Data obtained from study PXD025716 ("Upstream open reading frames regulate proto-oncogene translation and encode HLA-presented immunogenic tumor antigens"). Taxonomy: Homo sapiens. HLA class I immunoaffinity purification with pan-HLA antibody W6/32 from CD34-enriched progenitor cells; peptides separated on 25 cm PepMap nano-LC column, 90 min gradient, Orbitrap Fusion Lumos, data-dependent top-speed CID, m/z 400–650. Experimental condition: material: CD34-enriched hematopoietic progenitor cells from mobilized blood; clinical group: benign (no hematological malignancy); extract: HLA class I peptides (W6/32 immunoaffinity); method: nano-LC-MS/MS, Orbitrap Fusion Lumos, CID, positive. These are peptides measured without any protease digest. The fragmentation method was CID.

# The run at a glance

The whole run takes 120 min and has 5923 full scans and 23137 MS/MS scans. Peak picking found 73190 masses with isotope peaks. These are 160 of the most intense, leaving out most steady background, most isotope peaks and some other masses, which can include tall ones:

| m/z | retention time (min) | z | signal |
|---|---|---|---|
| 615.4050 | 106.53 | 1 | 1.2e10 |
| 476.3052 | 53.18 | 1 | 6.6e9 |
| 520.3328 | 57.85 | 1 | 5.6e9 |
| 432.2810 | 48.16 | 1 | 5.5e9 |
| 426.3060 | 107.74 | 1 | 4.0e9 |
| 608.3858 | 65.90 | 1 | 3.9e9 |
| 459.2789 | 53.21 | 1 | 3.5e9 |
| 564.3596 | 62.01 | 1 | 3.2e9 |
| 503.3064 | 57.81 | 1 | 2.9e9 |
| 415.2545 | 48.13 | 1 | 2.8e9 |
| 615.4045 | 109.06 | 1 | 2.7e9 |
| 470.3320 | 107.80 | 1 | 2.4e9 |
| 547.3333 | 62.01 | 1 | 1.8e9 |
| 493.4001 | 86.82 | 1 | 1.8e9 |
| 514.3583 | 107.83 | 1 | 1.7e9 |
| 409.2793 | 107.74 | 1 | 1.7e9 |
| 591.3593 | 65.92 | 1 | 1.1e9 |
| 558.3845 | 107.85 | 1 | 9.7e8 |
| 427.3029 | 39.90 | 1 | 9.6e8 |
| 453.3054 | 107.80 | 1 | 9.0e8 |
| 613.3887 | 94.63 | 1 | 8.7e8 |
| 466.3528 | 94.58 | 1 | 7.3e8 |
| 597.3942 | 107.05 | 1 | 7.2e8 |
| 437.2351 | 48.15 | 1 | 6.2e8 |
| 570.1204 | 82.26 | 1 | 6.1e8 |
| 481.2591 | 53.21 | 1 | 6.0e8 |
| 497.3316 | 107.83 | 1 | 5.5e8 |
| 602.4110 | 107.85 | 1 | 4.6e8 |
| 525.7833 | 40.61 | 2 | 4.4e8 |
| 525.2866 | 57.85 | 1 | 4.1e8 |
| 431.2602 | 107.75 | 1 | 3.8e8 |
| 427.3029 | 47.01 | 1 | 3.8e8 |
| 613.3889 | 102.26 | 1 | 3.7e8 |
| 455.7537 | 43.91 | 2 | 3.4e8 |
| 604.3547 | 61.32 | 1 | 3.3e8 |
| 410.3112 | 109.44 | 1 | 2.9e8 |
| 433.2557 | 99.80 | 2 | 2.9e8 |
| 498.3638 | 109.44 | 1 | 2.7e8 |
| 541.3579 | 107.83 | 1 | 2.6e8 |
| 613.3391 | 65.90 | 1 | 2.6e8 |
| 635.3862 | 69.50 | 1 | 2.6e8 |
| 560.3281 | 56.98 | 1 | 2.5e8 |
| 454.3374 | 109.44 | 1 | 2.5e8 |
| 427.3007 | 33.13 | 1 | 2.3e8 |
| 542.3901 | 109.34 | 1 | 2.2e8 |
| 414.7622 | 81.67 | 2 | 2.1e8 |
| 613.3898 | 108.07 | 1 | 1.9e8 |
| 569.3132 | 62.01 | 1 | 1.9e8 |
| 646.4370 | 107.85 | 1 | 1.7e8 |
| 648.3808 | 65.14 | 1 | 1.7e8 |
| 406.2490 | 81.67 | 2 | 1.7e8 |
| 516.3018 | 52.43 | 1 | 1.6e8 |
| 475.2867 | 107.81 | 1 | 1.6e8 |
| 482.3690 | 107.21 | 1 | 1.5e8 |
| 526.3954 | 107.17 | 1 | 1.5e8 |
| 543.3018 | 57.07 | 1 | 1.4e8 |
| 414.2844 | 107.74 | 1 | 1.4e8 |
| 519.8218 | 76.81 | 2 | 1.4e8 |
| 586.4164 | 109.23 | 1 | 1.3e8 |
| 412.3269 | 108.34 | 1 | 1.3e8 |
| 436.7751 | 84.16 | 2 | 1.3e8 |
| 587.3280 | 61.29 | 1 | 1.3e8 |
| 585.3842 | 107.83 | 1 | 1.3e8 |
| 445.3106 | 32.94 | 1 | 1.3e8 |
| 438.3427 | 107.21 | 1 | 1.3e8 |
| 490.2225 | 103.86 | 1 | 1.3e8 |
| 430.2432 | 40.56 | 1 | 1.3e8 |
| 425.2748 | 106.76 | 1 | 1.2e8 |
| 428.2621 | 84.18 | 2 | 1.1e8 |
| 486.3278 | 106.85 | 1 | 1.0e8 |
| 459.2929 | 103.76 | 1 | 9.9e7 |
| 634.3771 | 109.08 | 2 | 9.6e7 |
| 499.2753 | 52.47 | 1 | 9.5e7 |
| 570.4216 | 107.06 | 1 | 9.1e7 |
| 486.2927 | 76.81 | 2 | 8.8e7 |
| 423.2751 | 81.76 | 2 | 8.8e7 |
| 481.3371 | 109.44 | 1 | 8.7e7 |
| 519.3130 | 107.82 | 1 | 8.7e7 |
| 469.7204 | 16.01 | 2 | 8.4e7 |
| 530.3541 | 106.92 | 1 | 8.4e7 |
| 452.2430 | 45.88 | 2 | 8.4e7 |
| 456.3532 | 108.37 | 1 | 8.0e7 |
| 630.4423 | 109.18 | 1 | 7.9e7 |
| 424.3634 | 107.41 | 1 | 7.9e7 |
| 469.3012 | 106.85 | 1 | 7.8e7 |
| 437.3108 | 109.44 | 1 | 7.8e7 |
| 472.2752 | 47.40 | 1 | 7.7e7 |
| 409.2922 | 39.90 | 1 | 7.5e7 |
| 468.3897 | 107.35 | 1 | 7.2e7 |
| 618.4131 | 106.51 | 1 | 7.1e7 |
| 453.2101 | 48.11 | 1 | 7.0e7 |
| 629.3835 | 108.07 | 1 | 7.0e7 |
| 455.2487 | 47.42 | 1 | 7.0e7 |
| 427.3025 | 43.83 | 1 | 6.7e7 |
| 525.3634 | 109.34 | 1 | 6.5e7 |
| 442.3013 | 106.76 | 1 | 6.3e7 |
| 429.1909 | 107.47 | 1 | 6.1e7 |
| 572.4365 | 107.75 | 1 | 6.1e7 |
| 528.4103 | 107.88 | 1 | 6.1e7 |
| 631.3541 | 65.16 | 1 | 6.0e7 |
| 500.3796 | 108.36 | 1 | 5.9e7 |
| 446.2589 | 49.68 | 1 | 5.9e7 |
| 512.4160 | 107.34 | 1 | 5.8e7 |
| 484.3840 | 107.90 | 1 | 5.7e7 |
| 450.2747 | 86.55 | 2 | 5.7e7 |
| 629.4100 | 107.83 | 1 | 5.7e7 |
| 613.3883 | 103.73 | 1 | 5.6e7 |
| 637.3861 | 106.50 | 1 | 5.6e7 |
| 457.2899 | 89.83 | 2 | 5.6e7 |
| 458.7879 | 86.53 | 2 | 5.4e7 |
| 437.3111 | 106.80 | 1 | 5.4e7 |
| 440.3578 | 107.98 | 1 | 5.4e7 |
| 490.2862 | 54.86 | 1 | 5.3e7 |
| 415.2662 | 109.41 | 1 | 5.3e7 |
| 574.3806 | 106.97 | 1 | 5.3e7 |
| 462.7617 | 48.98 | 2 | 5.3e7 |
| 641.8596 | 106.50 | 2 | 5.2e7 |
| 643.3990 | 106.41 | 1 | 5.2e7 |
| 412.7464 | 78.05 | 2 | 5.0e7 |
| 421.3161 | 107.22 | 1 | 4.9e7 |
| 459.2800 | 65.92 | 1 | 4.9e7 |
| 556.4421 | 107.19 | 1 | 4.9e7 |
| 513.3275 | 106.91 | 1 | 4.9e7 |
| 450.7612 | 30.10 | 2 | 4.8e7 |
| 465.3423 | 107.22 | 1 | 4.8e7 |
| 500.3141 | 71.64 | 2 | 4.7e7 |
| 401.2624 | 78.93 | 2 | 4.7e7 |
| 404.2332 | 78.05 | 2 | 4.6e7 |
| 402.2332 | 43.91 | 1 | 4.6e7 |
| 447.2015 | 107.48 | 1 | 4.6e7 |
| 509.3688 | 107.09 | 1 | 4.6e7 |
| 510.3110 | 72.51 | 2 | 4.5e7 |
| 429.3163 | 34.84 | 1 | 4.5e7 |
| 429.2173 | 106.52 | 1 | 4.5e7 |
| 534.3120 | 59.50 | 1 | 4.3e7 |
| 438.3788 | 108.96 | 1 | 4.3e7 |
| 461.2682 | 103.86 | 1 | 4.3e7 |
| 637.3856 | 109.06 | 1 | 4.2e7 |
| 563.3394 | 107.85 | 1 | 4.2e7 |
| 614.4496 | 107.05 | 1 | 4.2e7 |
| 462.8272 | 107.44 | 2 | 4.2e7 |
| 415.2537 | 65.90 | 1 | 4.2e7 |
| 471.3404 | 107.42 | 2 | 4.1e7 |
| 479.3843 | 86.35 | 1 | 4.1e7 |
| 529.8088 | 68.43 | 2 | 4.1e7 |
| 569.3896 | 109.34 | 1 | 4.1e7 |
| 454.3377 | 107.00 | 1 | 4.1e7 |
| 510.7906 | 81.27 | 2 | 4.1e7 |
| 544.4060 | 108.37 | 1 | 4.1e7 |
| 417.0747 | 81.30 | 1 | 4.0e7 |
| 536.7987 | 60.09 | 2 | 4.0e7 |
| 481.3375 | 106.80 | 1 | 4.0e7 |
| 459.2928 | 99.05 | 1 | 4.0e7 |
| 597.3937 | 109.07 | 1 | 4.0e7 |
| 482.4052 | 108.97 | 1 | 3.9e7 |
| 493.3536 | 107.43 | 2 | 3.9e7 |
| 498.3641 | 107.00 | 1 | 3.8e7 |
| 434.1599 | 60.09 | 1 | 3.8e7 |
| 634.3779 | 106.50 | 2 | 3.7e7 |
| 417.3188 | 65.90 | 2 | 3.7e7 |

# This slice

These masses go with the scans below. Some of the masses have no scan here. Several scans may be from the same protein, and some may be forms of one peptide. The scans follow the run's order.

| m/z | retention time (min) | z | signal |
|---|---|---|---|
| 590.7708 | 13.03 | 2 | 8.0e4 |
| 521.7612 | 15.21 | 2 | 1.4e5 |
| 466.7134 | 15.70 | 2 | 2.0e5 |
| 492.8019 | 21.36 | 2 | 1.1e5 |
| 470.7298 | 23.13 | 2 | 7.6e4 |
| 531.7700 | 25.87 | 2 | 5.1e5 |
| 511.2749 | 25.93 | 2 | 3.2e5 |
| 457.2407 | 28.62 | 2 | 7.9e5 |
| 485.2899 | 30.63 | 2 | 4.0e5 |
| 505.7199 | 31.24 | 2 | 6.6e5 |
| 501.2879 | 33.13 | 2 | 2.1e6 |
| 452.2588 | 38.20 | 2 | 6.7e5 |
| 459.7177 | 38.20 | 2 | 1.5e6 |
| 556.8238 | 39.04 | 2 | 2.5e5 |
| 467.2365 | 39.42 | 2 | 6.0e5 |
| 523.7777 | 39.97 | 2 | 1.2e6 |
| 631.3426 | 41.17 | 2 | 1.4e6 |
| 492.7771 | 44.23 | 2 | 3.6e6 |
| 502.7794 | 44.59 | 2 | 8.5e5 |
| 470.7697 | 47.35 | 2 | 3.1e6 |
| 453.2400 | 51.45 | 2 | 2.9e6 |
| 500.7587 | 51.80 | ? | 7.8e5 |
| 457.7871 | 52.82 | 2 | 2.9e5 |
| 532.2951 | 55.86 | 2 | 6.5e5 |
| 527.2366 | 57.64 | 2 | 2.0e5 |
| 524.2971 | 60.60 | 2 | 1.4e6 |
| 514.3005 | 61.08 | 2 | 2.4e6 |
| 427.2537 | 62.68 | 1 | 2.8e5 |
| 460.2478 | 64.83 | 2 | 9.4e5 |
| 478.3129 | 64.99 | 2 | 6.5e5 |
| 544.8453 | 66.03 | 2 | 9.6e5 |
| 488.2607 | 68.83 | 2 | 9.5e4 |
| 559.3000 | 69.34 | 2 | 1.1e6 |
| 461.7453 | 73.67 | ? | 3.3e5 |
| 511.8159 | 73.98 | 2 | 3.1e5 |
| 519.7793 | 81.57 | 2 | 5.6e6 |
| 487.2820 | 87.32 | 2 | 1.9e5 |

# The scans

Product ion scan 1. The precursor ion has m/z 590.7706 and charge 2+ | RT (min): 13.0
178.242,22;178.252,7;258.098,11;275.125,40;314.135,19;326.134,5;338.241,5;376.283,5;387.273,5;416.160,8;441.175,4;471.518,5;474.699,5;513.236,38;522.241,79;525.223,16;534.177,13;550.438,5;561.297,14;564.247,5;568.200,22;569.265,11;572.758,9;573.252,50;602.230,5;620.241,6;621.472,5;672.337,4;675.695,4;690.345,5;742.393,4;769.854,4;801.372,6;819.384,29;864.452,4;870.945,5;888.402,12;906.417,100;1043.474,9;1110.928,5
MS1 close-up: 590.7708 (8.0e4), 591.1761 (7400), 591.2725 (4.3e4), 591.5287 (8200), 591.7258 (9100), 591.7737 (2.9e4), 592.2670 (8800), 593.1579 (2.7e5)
Ranked matches:
1. HHSEEGRDTL (99%)
Source protein: E3 ubiquitin-protein ligase Praja-2 (PJA2, O43164)
Identified fragments: 561.297 y5 | 690.345 y6 | 819.384 y7 | 906.417 y8 | 1043.474 y9 | 522.241 y9^2+ | 275.125 b2 | 620.241 b5 | 474.699 b8^2+ | 525.223 b9^2+ | 672.337 y6-H2O | 801.372 y7-H2O | 888.402 y8-H2O | 513.236 y9-H2O^2+ | 602.230 b5-H2O

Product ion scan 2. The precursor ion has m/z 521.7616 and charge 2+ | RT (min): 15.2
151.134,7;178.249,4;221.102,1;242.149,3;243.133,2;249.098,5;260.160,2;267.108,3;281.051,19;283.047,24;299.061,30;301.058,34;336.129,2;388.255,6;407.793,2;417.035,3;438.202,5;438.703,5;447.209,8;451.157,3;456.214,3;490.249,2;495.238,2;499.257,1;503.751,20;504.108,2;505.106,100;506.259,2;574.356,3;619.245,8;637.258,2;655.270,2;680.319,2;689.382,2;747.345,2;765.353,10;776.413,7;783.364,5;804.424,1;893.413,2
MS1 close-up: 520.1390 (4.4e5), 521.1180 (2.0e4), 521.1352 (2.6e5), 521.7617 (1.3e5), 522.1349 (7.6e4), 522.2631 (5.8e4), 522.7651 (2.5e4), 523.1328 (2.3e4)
Ranked matches:
1. EHSDSVKQL (99%)
Source protein: Coiled-coil alpha-helical rod protein 1 (CCHCR1, Q8TD31)
Identified fragments: 260.160 y2 | 388.255 y3 | 574.356 y5 | 689.382 y6 | 776.413 y7 | 267.108 b2 | 655.270 b6 | 783.364 b7 | 456.214 b8^2+ | 242.149 y2-H2O | 243.133 y2-NH3 | 249.098 b2-H2O | 336.129 b3-H2O | 451.157 b4-H2O | 637.258 b6-H2O | 765.353 b7-H2O | 893.413 b8-H2O | 447.209 b8-H2O^2+

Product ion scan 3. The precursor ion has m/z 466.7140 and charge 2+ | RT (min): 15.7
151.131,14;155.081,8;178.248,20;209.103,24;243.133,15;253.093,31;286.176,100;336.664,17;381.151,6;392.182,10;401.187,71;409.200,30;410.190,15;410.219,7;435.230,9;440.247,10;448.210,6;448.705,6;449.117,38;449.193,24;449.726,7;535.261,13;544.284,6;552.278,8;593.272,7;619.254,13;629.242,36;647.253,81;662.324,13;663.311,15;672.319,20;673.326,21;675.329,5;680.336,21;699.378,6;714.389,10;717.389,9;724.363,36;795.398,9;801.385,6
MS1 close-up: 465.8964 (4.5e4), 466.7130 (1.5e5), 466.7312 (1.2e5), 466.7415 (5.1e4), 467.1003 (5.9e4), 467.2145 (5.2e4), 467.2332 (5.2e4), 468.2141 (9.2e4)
Ranked matches:
1. DHQEHPGL (99%)
Source protein: Golgin subfamily A member 8S (GOLGA8S, H3BPF8) (or a close relative)
Identified fragments: 286.176 y3 | 552.278 y5 | 680.336 y6 | 409.200 y7^2+ | 253.093 b2 | 381.151 b3 | 647.253 b5 | 662.324 y6-H2O | 663.311 y6-NH3 | 629.242 b5-H2O | 619.254 a5 | 155.081 internal-PG

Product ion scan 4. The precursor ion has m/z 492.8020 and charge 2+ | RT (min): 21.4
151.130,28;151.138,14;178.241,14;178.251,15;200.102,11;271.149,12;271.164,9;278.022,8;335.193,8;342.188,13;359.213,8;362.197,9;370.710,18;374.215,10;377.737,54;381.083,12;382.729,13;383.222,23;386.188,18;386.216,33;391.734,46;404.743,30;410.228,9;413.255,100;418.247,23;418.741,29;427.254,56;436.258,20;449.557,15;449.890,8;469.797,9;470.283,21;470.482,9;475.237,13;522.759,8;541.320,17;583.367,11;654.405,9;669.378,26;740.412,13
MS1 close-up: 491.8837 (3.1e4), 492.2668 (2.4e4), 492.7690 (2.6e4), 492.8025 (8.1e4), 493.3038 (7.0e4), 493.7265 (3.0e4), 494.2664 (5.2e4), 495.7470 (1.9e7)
Ranked matches:
1. NRAKAQIAL (99%)
Source protein: Malate dehydrogenase, cytoplasmic (MDH1, P40925)
Identified fragments: 271.149 b2 | 342.188 b3 | 470.283 b4 | 541.320 b5 | 271.164 b5^2+ | 669.378 b6 | 335.193 b6^2+ | 391.734 b7^2+ | 427.254 b8^2+ | 382.729 b7-H2O^2+ | 383.222 b7-NH3^2+ | 418.247 b8-H2O^2+ | 418.741 b8-NH3^2+

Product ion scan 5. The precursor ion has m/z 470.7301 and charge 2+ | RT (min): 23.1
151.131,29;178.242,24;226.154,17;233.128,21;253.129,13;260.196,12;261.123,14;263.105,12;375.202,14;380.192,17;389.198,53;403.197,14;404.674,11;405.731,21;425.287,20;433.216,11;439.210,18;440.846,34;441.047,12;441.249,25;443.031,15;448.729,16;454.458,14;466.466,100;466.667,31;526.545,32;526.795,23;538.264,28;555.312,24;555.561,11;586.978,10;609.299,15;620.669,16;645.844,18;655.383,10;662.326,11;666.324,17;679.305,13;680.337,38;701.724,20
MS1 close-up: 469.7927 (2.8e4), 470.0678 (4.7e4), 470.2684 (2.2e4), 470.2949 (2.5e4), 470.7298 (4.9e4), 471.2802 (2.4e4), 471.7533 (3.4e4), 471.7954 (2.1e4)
Ranked matches:
1. YPAASPTPH (99%)
Source protein: Protein YIF1B (YIF1B, Q5BJH7)
Identified fragments: 253.129 y2 | 538.264 y5 | 609.299 y6 | 680.337 y7 | 389.198 y8^2+ | 261.123 b2 | 403.197 b4 | 433.216 y4-H2O | 662.326 y7-H2O | 380.192 y8-H2O^2+ | 233.128 a2 | 375.202 a4

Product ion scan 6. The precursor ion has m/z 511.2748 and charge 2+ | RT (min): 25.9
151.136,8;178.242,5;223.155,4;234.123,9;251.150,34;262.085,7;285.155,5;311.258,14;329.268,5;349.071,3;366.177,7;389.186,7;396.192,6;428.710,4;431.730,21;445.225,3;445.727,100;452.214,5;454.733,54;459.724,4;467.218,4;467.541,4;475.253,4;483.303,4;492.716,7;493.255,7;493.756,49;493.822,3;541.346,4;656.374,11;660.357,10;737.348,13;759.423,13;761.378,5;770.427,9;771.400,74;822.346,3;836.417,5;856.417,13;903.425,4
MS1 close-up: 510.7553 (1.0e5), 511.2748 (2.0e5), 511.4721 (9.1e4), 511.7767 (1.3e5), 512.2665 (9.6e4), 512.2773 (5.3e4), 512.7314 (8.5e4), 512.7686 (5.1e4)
Ranked matches:
1. LHDDRGPVL (99%)
Source protein: U5 small nuclear ribonucleoprotein 200 kDa helicase (SNRNP200, O75643)
Identified fragments: 541.346 y5 | 656.374 y6 | 771.400 y7 | 454.733 y8^2+ | 251.150 b2 | 366.177 b3 | 396.192 b7^2+ | 445.727 b8^2+ | 223.155 a2
Apparently also in the isolation window: NAVEENKAF/2 at m/z 511.25, with 285.155 b3 | 737.348 y6 | 836.417 y7 | 856.417 b8

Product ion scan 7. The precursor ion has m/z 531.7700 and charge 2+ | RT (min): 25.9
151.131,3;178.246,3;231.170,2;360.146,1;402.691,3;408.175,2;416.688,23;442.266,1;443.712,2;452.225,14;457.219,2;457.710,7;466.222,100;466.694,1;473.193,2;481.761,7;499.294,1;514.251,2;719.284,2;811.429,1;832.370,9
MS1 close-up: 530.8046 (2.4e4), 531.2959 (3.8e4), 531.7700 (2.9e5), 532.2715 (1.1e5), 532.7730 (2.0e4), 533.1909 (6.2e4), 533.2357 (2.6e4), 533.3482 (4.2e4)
Ranked matches:
1. NHSHDQLVL (99%)
Source protein: EARP and GARP complex-interacting protein 1 (EIPR1, Q53HC9)
Identified fragments: 231.170 y2 | 811.429 y7 | 719.284 b6 | 360.146 b6^2+ | 832.370 b7 | 416.688 b7^2+ | 466.222 b8^2+ | 408.175 b7-NH3^2+ | 457.219 b8-H2O^2+ | 457.710 b8-NH3^2+

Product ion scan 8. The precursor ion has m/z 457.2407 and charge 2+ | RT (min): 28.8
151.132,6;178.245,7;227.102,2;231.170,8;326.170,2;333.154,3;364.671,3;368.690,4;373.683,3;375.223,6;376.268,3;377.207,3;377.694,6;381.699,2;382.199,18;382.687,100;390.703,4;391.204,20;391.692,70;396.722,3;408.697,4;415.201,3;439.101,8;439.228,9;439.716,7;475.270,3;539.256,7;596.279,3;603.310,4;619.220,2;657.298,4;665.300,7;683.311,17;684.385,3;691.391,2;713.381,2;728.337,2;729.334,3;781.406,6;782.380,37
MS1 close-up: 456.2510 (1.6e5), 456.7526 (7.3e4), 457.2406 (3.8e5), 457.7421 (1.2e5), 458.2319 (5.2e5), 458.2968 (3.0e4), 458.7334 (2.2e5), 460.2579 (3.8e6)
Ranked matches:
1. HQSSVGSVL (99%)
Source protein: Utrophin (UTRN, P46939)
Identified fragments: 231.170 y2 | 375.223 y4 | 539.256 b5 | 596.279 b6 | 683.311 b7 | 782.380 b8 | 391.692 b8^2+ | 665.300 b7-H2O | 333.154 b7-H2O^2+ | 382.687 b8-H2O^2+

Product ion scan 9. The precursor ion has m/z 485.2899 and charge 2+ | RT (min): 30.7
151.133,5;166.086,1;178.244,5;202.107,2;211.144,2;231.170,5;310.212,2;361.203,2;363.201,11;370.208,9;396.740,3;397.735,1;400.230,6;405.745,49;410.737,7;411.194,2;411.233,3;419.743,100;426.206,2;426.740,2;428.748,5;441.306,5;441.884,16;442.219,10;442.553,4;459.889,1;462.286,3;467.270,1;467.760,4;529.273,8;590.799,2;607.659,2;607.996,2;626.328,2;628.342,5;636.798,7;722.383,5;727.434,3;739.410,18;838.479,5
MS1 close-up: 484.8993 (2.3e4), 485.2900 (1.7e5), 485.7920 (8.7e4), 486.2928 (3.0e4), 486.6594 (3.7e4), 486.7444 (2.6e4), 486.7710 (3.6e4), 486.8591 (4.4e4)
Ranked matches:
1. KRDEPLVL (98%)
Source protein: E3 ubiquitin-protein ligase RNF169 (RNF169, Q8NCN4)
Identified fragments: 231.170 y2 | 441.306 y4 | 400.230 b3 | 529.273 b4 | 626.328 b5 | 739.410 b6 | 370.208 b6^2+ | 838.479 b7 | 419.743 b7^2+ | 722.383 b6-NH3 | 361.203 b6-H2O^2+ | 410.737 b7-H2O^2+ | 411.233 b7-NH3^2+ | 211.144 internal-PL | 310.212 internal-PLV

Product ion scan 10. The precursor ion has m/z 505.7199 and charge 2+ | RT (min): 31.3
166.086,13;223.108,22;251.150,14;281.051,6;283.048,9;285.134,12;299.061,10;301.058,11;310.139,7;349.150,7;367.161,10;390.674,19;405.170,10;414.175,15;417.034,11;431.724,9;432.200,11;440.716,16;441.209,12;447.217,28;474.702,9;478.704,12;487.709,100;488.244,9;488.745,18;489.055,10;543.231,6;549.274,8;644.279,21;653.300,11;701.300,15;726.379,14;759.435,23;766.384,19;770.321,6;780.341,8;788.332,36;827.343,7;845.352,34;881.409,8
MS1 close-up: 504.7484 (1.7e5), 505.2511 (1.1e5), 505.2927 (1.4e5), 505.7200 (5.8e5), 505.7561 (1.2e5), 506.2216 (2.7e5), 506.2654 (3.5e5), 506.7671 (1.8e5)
Ranked matches:
1. HSFGGGTGSGF (99%)
Source protein: Tubulin alpha-1B chain (TUBA1B, P68363) (or a close relative)
Identified fragments: 166.086 y1 | 223.108 y2 | 310.139 y3 | 367.161 y4 | 543.231 b6 | 644.279 b7 | 701.300 b8 | 788.332 b9 | 845.352 b10 | 349.150 y4-H2O | 770.321 b9-H2O | 827.343 b10-H2O | 414.175 b10-H2O^2+

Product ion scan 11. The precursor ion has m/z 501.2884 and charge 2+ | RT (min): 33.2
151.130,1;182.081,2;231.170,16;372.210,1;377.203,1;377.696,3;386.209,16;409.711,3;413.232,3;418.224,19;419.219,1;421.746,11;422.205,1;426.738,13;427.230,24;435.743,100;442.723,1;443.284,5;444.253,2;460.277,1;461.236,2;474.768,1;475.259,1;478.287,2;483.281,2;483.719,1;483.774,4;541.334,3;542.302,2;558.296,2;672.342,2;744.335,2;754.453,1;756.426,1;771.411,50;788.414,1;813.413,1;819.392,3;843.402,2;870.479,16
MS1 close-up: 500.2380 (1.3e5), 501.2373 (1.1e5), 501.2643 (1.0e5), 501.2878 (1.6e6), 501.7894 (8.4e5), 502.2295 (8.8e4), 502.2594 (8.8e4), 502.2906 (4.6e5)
Ranked matches:
1. SRVTNNVVL (99%)
Source protein: Protein Mis18-beta (OIP5, O43482)
Identified fragments: 231.170 y2 | 444.253 b4 | 558.296 b5 | 672.342 b6 | 771.411 b7 | 386.209 b7^2+ | 870.479 b8 | 435.743 b8^2+ | 427.230 b4-NH3 | 377.203 b7-H2O^2+ | 377.696 b7-NH3^2+ | 426.738 b8-H2O^2+

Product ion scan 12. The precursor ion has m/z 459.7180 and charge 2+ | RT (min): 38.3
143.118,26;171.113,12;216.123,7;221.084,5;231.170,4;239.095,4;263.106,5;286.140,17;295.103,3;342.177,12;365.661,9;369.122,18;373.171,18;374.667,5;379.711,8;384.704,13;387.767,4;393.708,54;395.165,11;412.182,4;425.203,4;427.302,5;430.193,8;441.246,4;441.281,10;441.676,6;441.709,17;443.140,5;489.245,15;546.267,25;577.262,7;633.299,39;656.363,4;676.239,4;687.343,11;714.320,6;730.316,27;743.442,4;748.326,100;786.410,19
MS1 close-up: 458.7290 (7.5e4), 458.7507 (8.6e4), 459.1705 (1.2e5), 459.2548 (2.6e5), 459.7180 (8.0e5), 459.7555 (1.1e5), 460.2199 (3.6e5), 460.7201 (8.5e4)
Ranked matches:
1. GLDSGFHSV (99%)
Source protein: Leucine-rich repeat and calponin homology domain-containing protein 4 (LRCH4, O75427)
Identified fragments: 342.177 y3 | 489.245 y4 | 546.267 y5 | 633.299 y6 | 748.326 y7 | 374.667 y7^2+ | 171.113 b2 | 286.140 b3 | 373.171 b4 | 430.193 b5 | 577.262 b6 | 714.320 b7 | 730.316 y7-H2O | 365.661 y7-H2O^2+ | 412.182 b5-H2O | 143.118 a2

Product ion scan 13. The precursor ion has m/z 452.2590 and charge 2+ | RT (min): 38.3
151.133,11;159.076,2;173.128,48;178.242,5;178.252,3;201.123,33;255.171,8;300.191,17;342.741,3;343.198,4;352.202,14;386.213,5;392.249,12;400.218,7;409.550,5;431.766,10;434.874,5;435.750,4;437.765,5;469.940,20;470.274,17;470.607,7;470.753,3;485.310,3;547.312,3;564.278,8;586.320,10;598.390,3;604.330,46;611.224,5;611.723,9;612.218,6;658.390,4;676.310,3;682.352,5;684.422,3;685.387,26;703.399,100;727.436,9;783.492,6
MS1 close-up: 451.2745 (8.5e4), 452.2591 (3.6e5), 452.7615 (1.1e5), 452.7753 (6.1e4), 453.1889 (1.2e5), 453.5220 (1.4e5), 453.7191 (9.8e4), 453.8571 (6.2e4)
Ranked matches:
1. SLVGKLEGT (99%)
Source protein: U5 small nuclear ribonucleoprotein 200 kDa helicase (SNRNP200, O75643)
Identified fragments: 547.312 y5 | 604.330 y6 | 703.399 y7 | 352.202 y7^2+ | 201.123 b2 | 300.191 b3 | 485.310 b5 | 598.390 b6 | 727.436 b7 | 159.076 y2-H2O | 586.320 y6-H2O | 685.387 y7-H2O | 343.198 y7-H2O^2+ | 173.128 a2

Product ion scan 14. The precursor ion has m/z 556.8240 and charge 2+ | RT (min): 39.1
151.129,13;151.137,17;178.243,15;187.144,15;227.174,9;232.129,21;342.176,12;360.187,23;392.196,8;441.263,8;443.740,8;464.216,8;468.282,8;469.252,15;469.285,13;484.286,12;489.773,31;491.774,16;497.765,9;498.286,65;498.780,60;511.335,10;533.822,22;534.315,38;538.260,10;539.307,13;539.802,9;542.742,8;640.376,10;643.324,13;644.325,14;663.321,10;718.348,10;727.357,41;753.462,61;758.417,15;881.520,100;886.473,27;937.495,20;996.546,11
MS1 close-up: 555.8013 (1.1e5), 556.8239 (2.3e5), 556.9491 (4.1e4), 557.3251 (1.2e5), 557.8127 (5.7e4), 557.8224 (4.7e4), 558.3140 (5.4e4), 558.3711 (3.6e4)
Ranked matches:
1. ILQRELQNV (99%)
Source protein: Inositol-trisphosphate 3-kinase B (ITPKB, P27987)
Identified fragments: 232.129 y2 | 360.187 y3 | 758.417 y6 | 886.473 y7 | 443.740 y7^2+ | 227.174 b2 | 511.335 b4 | 640.376 b5 | 753.462 b6 | 881.520 b7 | 441.263 b7^2+ | 498.286 b8^2+ | 342.176 y3-H2O | 491.774 y8-NH3^2+ | 489.773 b8-NH3^2+

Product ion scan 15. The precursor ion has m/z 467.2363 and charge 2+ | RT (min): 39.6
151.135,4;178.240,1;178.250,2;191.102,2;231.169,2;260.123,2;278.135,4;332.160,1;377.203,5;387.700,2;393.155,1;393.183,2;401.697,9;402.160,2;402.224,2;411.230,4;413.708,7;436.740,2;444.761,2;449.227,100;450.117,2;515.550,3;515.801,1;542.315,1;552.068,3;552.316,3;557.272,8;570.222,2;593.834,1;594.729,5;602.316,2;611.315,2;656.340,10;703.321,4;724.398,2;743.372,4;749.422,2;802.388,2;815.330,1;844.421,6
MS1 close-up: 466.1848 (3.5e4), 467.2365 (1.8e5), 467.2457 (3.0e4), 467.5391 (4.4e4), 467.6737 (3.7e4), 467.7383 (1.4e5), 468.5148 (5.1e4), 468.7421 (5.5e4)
Ranked matches:
1. YPAPQVSTA (99%)
Source protein: Tubulin alpha-1B chain (TUBA1B, P68363) (or a close relative)
Identified fragments: 191.102 y2 | 278.135 y3 | 377.203 y4 | 602.316 y6 | 332.160 b3 | 557.272 b5 | 656.340 b6 | 743.372 b7 | 844.421 b8 | 260.123 y3-H2O

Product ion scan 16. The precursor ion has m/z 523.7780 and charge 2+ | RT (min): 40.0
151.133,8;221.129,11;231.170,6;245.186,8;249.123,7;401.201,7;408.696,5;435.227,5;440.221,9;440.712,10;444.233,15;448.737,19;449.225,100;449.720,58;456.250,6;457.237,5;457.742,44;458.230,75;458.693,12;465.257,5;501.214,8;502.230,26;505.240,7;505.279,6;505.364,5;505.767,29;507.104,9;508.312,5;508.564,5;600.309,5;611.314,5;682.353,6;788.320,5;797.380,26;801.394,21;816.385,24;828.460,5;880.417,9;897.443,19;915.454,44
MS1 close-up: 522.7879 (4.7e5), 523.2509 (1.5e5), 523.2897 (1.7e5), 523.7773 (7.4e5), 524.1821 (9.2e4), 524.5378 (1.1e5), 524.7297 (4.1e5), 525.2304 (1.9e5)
Ranked matches:
1. ERSLNTDVL (90%)
Source protein: Pre-mRNA-splicing factor ATP-dependent RNA helicase PRP16 (DHX38, Q92620)
Identified fragments: 231.170 y2 | 600.309 b5 | 816.385 b7 | 408.696 b7^2+ | 915.454 b8 | 458.230 b8^2+ | 897.443 b8-H2O | 449.225 b8-H2O^2+ | 449.720 b8-NH3^2+
Apparently also in the isolation window: TFDASRTTF/2 at m/z 523.25, with 249.123 b2 | 611.314 y5 | 682.353 y6 | 797.380 y7 | 880.417 b8

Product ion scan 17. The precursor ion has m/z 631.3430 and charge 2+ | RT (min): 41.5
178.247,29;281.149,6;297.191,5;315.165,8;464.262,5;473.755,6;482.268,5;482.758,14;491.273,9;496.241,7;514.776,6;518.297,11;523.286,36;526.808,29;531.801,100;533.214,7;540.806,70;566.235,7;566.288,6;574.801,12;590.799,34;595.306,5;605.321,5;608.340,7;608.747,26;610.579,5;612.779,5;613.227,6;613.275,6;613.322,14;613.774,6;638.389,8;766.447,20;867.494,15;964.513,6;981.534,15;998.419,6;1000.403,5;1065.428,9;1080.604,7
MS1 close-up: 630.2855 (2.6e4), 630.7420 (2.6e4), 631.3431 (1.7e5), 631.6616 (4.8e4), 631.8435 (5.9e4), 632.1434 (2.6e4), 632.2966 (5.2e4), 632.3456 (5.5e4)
Ranked matches:
1. LPAKDIQTNVY (99%)
Source protein: 26S proteasome non-ATPase regulatory subunit 8 (PSMD8, P48556)
Identified fragments: 281.149 y2 | 496.241 y4 | 574.801 y10^2+ | 638.389 b6 | 766.447 b7 | 867.494 b8 | 981.534 b9 | 491.273 b9^2+ | 1080.604 b10 | 540.806 b10^2+ | 566.288 y10-NH3^2+ | 964.513 b9-NH3 | 482.268 b9-H2O^2+ | 482.758 b9-NH3^2+ | 531.801 b10-H2O^2+ | 297.191 internal-PAK | 315.165 internal-AKD

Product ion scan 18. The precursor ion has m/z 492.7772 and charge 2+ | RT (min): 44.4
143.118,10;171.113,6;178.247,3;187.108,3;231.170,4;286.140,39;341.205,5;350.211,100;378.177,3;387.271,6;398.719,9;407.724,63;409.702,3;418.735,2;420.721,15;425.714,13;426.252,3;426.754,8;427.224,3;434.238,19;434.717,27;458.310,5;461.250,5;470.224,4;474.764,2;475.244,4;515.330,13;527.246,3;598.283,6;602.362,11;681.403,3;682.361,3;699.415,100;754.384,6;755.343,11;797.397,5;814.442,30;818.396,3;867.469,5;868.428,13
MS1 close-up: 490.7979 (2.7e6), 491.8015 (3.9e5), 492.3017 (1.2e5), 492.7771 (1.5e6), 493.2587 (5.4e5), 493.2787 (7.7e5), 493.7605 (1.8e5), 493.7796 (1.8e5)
Ranked matches:
1. GLDPSGARLV (99%)
Source protein: WD repeat-containing protein 70 (WDR70, Q9NW82)
Identified fragments: 231.170 y2 | 387.271 y3 | 458.310 y4 | 515.330 y5 | 602.362 y6 | 699.415 y7 | 350.211 y7^2+ | 814.442 y8 | 407.724 y8^2+ | 171.113 b2 | 286.140 b3 | 470.224 b5 | 527.246 b6 | 598.283 b7 | 754.384 b8 | 867.469 b9 | 434.238 b9^2+ | 681.403 y7-H2O | 341.205 y7-H2O^2+ | 398.719 y8-H2O^2+ | 143.118 a2

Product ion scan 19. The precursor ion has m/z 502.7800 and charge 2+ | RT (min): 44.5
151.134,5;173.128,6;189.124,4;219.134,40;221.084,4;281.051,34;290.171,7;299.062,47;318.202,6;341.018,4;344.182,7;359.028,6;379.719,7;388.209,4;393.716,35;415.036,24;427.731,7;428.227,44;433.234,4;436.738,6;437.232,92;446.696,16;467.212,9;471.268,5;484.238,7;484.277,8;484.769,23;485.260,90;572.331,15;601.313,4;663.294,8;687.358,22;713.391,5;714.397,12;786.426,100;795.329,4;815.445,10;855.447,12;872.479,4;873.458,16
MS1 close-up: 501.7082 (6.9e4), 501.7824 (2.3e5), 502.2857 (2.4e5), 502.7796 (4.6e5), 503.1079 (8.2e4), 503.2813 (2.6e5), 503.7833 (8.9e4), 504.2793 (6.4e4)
Ranked matches:
1. HHILADVSL (99%)
Source protein: Eukaryotic elongation factor 2 kinase (EEF2K, O00418)
Identified fragments: 219.134 y2 | 318.202 y3 | 388.209 b3 | 572.331 b5 | 687.358 b6 | 344.182 b6^2+ | 786.426 b7 | 393.716 b7^2+ | 873.458 b8 | 437.232 b8^2+ | 855.447 b8-H2O | 428.227 b8-H2O^2+

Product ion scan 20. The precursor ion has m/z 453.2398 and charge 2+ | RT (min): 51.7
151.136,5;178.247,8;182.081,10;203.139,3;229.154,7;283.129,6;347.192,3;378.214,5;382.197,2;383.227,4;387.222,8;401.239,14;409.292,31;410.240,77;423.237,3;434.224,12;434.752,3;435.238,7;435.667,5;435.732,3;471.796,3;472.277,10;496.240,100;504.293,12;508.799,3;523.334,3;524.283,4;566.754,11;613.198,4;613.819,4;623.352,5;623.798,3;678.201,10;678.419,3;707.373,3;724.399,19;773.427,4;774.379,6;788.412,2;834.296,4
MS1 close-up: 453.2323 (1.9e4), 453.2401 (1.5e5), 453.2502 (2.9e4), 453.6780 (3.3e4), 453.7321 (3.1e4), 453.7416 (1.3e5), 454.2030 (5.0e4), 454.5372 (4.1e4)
Ranked matches:
1. GPVGVNVTY (99%)
Source protein: Filamin-A (FLNA, P21333)
Identified fragments: 182.081 y1 | 283.129 y2 | 382.197 y3 | 496.240 y4 | 410.240 b5 | 524.283 b6 | 623.352 b7 | 724.399 b8 | 707.373 b8-NH3

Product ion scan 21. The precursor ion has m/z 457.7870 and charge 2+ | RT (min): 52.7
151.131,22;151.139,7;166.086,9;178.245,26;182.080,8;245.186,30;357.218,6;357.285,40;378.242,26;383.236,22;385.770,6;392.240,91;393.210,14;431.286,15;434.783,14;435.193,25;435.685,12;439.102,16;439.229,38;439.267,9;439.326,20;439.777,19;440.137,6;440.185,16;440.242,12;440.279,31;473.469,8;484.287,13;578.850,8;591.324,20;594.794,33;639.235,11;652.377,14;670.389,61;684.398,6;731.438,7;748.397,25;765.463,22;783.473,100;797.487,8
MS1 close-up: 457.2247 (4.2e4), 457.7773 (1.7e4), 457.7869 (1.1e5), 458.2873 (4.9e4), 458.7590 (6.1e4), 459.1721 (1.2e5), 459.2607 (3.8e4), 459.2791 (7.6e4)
Ranked matches:
1. ERVVSVLL (65%)
Source protein: Succinate dehydrogenase [ubiquinone] cytochrome b small subunit, mitochondrial (SDHD, O14521), if the peptide is right
Identified fragments: 245.186 y2 | 431.286 y4 | 484.287 b4 | 670.389 b6 | 783.473 b7 | 392.240 b7^2+ | 652.377 b6-H2O | 765.463 b7-H2O | 383.236 b7-H2O^2+

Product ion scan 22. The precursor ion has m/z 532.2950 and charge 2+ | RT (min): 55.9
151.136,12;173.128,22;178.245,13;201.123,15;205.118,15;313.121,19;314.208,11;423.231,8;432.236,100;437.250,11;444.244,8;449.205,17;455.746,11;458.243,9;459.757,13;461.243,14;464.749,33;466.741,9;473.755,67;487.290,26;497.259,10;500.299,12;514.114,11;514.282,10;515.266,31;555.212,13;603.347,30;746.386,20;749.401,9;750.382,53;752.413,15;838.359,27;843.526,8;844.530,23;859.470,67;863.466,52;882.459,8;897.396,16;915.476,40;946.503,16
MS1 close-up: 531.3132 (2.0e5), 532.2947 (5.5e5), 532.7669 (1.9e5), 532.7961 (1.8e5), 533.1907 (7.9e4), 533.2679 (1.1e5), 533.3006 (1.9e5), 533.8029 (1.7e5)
Ranked matches:
1. SLLM[+15.9949]ERLSV (99%)
Source protein: Tubulin alpha-1B chain (TUBA1B, P68363) (or a close relative)
Identified fragments: 205.118 y2 | 603.347 y5 | 750.382 y6 | 863.466 y7 | 432.236 y7^2+ | 201.123 b2 | 314.208 b3 | 461.243 b4 | 746.386 b6 | 859.470 b7 | 946.503 b8 | 473.755 b8^2+ | 423.231 y7-H2O^2+ | 464.749 b8-H2O^2+ | 173.128 a2 | 500.299 parent-CH4SO^2+

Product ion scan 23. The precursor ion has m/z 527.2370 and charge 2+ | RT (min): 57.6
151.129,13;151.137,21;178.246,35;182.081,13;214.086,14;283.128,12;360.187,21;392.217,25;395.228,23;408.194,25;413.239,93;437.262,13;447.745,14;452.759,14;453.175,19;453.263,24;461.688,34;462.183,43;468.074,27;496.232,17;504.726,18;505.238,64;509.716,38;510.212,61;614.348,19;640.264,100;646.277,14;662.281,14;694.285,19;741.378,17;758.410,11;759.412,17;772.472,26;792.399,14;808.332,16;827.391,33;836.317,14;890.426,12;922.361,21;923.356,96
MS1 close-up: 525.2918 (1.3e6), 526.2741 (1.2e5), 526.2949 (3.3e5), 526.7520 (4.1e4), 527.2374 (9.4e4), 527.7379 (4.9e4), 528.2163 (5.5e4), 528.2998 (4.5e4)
Ranked matches:
1. FM[+15.9949]LDGNNNL (90%)
Source protein: E3 ubiquitin-protein ligase Praja-2 (PJA2, O43164) (or a close relative)
Identified fragments: 360.187 y3 | 646.277 y6 | 408.194 b3 | 694.285 b6 | 808.332 b7

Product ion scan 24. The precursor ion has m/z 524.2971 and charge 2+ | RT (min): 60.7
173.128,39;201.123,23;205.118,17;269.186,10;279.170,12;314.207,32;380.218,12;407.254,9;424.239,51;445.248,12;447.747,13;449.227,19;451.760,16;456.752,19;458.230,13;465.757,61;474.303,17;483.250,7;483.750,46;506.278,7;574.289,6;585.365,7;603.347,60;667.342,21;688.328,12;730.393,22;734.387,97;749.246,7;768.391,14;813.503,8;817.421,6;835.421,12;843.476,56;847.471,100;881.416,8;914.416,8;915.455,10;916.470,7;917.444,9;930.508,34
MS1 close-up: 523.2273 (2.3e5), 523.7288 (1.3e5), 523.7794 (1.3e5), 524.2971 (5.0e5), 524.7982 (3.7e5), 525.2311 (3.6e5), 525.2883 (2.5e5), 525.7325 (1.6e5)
Against scan 22, the neutral mass is about 16.00 Da lighter. Shared peaks include that scan's b2, b3, y2 and y5. Shifted by that mass, divided by the ion's charge: scan 22's b4 to 445.248, b6 to 730.393, b7 to 843.476, b8 to 930.508, b8^2+ to 465.757.
Ranked matches:
1. SLLMERLSV (99%)
Source protein: Tubulin alpha-1B chain (TUBA1B, P68363) (or a close relative)
Identified fragments: 205.118 y2 | 474.303 y4 | 603.347 y5 | 734.387 y6 | 847.471 y7 | 424.239 y7^2+ | 201.123 b2 | 314.207 b3 | 445.248 b4 | 574.289 b5 | 730.393 b6 | 843.476 b7 | 930.508 b8 | 465.757 b8^2+ | 456.752 b8-H2O^2+ | 173.128 a2

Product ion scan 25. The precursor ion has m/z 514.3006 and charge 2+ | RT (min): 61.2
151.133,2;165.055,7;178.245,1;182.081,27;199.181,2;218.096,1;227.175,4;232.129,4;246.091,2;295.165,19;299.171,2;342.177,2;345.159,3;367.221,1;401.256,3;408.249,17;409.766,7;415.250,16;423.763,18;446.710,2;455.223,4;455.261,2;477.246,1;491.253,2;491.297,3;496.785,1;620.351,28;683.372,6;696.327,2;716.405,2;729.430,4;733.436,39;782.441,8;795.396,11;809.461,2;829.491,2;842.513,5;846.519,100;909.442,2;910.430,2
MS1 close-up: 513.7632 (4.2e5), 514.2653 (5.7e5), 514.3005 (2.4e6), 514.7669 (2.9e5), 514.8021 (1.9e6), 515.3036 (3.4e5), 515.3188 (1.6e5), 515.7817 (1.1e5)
Ranked matches:
1. NAIHAILLY (99%)
Source protein: Carnitine O-palmitoyltransferase 1, liver isoform (CPT1A, P50416)
Identified fragments: 182.081 y1 | 295.165 y2 | 408.249 y3 | 729.430 y6 | 842.513 y7 | 299.171 b3 | 620.351 b6 | 733.436 b7 | 367.221 b7^2+ | 846.519 b8 | 423.763 b8^2+ | 716.405 b7-NH3 | 829.491 b8-NH3 | 415.250 b8-NH3^2+ | 199.181 internal-IL-CO | 227.175 internal-IL

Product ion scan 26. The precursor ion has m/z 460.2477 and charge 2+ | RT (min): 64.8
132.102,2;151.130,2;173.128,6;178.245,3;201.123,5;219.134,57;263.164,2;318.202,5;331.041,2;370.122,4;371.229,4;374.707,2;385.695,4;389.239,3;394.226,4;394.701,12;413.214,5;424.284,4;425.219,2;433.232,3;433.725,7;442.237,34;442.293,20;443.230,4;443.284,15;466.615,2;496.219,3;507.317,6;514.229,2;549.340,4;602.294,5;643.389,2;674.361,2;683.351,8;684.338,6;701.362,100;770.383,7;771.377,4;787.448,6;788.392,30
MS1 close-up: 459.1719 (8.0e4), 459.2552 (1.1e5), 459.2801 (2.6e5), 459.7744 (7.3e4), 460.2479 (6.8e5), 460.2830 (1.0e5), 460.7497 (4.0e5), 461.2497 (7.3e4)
Ranked matches:
1. QPASFAVSL (99%)
Source protein: Filamin-A (FLNA, P21333)
Identified fragments: 132.102 y1 | 219.134 y2 | 318.202 y3 | 389.239 y4 | 602.294 b6 | 701.362 b7 | 788.392 b8 | 201.123 y2-H2O | 371.229 y4-H2O | 514.229 b5-NH3 | 683.351 b7-H2O | 684.338 b7-NH3 | 770.383 b8-H2O

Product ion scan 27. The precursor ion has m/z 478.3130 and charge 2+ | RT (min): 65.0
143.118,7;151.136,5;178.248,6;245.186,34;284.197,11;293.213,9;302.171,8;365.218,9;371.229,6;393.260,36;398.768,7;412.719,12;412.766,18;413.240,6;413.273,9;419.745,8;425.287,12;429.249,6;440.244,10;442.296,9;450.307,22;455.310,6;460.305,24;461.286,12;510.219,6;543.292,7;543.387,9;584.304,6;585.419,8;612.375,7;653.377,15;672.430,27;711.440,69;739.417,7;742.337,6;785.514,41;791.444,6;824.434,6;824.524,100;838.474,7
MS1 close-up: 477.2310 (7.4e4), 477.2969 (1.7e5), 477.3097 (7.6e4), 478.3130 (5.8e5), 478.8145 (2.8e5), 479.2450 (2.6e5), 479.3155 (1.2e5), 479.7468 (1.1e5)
Ranked matches:
1. GLLEKAVLL (99%)
Source protein: Tigger transposable element-derived protein 2 (TIGD2, Q4W5G0)
Identified fragments: 245.186 y2 | 543.387 y5 | 672.430 y6 | 785.514 y7 | 393.260 y7^2+ | 284.197 b3 | 413.240 b4 | 612.375 b6 | 711.440 b7 | 824.524 b8 | 412.766 b8^2+ | 143.118 a2 | 371.229 internal-LEK

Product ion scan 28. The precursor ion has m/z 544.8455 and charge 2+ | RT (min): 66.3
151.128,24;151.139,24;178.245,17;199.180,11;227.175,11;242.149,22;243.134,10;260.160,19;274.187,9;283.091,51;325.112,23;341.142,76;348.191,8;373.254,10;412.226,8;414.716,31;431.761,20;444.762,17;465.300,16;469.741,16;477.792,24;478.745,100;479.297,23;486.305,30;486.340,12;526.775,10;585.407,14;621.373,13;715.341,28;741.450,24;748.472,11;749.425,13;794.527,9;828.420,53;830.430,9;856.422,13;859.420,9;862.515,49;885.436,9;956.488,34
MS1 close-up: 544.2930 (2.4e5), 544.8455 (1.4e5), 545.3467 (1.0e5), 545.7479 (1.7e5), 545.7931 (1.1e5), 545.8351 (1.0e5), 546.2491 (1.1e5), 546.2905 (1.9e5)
Ranked matches:
1. ILNYVLVRV (99%)
Source protein: Meiotic recombination protein REC8 homolog (REC8, O95072)
Identified fragments: 274.187 y2 | 373.254 y3 | 486.340 y4 | 585.407 y5 | 748.472 y6 | 862.515 y7 | 431.761 y7^2+ | 227.175 b2 | 486.305 b8^2+ | 477.792 b8-NH3^2+ | 199.180 a2

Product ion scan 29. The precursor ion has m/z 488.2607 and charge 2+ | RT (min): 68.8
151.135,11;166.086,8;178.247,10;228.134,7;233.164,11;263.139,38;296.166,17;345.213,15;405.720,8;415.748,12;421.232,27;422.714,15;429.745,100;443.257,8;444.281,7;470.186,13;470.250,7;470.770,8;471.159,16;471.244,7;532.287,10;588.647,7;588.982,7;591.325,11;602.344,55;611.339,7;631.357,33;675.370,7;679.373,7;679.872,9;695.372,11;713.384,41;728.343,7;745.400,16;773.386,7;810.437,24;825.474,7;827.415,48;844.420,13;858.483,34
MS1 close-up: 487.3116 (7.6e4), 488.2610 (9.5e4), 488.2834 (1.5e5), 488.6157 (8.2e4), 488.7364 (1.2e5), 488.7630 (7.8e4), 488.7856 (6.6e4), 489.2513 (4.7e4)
Ranked matches:
1. LAATQDLPF (55%)
Source protein: Receptor-binding cancer antigen expressed on SiSo cells (EBAG9, O00559), if the peptide is right
Identified fragments: 166.086 y1 | 263.139 y2 | 713.384 b7 | 810.437 b8 | 773.386 y7-H2O | 844.420 y8-H2O | 695.372 b7-H2O
Apparently also in the isolation window: DRFLVNLV/2 at m/z 488.28, with 345.213 y3 | 444.281 y4 | 532.287 b4 | 631.357 b5 | 745.400 b6 | 858.483 b7

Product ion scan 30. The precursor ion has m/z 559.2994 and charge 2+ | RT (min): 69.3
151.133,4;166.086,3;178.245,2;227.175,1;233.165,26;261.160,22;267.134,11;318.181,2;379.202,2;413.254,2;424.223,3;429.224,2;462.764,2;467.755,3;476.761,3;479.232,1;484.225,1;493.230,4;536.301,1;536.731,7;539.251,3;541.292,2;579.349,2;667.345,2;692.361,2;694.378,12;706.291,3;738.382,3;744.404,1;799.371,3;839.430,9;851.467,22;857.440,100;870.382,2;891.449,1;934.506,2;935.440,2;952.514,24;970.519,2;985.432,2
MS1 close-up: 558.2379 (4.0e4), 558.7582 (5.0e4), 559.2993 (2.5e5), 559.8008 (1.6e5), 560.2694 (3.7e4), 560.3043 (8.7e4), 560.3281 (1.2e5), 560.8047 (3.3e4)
Ranked matches:
1. FLYDKALTF (99%)
Source protein: Putative ATP-dependent RNA helicase DHX57 (DHX57, Q6P158)
Identified fragments: 166.086 y1 | 267.134 y2 | 579.349 y5 | 694.378 y6 | 857.440 y7 | 429.224 y7^2+ | 970.519 y8 | 261.160 b2 | 424.223 b3 | 539.251 b4 | 667.345 b5 | 738.382 b6 | 851.467 b7 | 952.514 b8 | 476.761 b8^2+ | 839.430 y7-H2O | 934.506 b8-H2O | 467.755 b8-H2O^2+ | 233.165 a2

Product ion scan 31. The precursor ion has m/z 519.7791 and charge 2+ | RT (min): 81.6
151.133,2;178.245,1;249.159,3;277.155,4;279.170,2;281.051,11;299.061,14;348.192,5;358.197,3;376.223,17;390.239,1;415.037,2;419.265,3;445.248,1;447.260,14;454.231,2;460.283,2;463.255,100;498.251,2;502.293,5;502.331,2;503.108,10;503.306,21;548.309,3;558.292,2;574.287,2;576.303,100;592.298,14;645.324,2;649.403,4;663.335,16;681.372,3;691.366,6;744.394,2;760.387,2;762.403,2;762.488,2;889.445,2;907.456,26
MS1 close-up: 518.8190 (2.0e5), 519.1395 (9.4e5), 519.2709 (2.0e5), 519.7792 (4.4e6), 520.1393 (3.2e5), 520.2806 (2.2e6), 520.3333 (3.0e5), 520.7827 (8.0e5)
Ranked matches:
1. YLAVESPFL (99%)
Source protein: Carnitine O-palmitoyltransferase 1, liver isoform (CPT1A, P50416)
Identified fragments: 279.170 y2 | 376.223 y3 | 463.255 y4 | 592.298 y5 | 691.366 y6 | 762.403 y7 | 277.155 b2 | 348.192 b3 | 447.260 b4 | 576.303 b5 | 663.335 b6 | 760.387 b7 | 907.456 b8 | 445.248 y4-H2O | 574.287 y5-H2O | 744.394 y7-H2O | 558.292 b5-H2O | 645.324 b6-H2O | 889.445 b8-H2O | 249.159 a2 | 419.265 a4 | 548.309 a5

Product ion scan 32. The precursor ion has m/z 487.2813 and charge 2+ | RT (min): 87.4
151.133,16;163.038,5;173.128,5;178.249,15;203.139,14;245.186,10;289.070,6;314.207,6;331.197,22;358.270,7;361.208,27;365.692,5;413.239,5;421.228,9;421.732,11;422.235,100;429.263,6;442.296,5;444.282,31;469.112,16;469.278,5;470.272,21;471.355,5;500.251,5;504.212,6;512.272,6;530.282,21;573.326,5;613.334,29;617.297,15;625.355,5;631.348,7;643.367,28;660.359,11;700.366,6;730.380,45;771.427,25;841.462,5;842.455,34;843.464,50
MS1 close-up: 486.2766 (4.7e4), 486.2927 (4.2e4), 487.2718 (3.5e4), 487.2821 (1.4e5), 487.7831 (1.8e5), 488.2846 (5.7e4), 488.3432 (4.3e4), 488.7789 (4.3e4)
Ranked matches:
1. SLLSEIQAL (99%)
Source protein: A-kinase anchor protein 9 (AKAP9, Q99996) (or a close relative)
Identified fragments: 203.139 y2 | 331.197 y3 | 444.282 y4 | 573.326 y5 | 660.359 y6 | 314.207 b3 | 530.282 b5 | 643.367 b6 | 771.427 b7 | 842.455 b8 | 512.272 b5-H2O | 625.355 b6-H2O | 173.128 a2

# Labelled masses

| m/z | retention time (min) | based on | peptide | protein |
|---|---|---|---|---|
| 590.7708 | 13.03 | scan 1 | HHSEEGRDTL | PJA2 |
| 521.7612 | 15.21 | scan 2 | EHSDSVKQL | CCHCR1 |
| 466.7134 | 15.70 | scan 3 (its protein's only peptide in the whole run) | DHQEHPGL | GOLGA8S (or a close relative) (rests on one peptide) |
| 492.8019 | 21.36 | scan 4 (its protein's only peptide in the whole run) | NRAKAQIAL | MDH1 (rests on one peptide) |
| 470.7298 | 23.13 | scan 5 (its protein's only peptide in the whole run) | YPAASPTPH | YIF1B (rests on one peptide) |
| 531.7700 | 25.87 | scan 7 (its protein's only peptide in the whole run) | NHSHDQLVL | EIPR1 (rests on one peptide) |
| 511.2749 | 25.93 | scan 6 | LHDDRGPVL | SNRNP200 |
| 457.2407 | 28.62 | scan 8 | HQSSVGSVL | UTRN |
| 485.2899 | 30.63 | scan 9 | KRDEPLVL | RNF169 |
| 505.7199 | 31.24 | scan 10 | HSFGGGTGSGF | TUBA1B (or a close relative) |
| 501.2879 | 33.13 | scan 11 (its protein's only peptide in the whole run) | SRVTNNVVL | OIP5 (rests on one peptide) |
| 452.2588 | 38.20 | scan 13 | SLVGKLEGT | SNRNP200 |
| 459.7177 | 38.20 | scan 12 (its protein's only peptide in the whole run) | GLDSGFHSV | LRCH4 (rests on one peptide) |
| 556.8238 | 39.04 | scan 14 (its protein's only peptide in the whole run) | ILQRELQNV | ITPKB (rests on one peptide) |
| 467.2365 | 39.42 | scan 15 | YPAPQVSTA | TUBA1B (or a close relative) |
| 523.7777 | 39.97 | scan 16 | ERSLNTDVL | DHX38 |
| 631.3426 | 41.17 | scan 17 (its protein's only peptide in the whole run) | LPAKDIQTNVY | PSMD8 (rests on one peptide) |
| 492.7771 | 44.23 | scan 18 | GLDPSGARLV | WDR70 |
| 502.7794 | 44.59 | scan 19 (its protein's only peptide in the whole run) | HHILADVSL | EEF2K (rests on one peptide) |
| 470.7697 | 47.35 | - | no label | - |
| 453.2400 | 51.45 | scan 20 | GPVGVNVTY | FLNA |
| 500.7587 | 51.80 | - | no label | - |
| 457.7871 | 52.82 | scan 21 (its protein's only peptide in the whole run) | ERVVSVLL (uncertain) | SDHD, if the peptide is right (rests on one peptide) |
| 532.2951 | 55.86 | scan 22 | SLLM[+15.9949]ERLSV | TUBA1B (or a close relative) |
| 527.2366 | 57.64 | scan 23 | FM[+15.9949]LDGNNNL | PJA2 (or a close relative) |
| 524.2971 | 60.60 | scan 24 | SLLMERLSV | TUBA1B (or a close relative) |
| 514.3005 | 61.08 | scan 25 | NAIHAILLY | CPT1A |
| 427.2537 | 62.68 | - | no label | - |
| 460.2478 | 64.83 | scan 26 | QPASFAVSL | FLNA |
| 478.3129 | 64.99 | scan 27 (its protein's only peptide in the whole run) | GLLEKAVLL | TIGD2 (rests on one peptide) |
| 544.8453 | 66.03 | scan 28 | ILNYVLVRV | REC8 |
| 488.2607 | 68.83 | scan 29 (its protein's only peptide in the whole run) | LAATQDLPF (uncertain) | EBAG9, if the peptide is right (rests on one peptide) |
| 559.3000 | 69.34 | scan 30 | FLYDKALTF | DHX57 |
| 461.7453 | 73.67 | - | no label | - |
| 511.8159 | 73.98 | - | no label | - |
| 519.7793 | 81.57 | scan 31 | YLAVESPFL | CPT1A |
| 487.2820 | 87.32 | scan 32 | SLLSEIQAL | AKAP9 (or a close relative) |

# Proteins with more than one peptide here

- Scans 1 and 23: 2 peptides of E3 ubiquitin-protein ligase Praja-2 (PJA2, O43164). These scans cover residues 123-132 and 528-536 of its 708 residues. 1 of the peptides could also come from a close relative.
- Scans 6 and 13: 2 peptides of U5 small nuclear ribonucleoprotein 200 kDa helicase (SNRNP200, O75643). These scans cover residues 42-50 and 620-628 of its 2136 residues.
- Scans 10, 15, 22 and 24: 3 peptides of Tubulin alpha-1B chain (TUBA1B, P68363). These scans cover residues 139-149, 151-159 and 172-180 of its 451 residues. Each could also come from a close relative.
- Scans 20 and 26: 2 peptides of Filamin-A (FLNA, P21333). These scans cover residues 943-951 and 2349-2357 of its 2647 residues.
- Scans 25 and 31: 2 peptides of Carnitine O-palmitoyltransferase 1, liver isoform (CPT1A, P50416). These scans cover residues 274-282 and 666-674 of its 773 residues.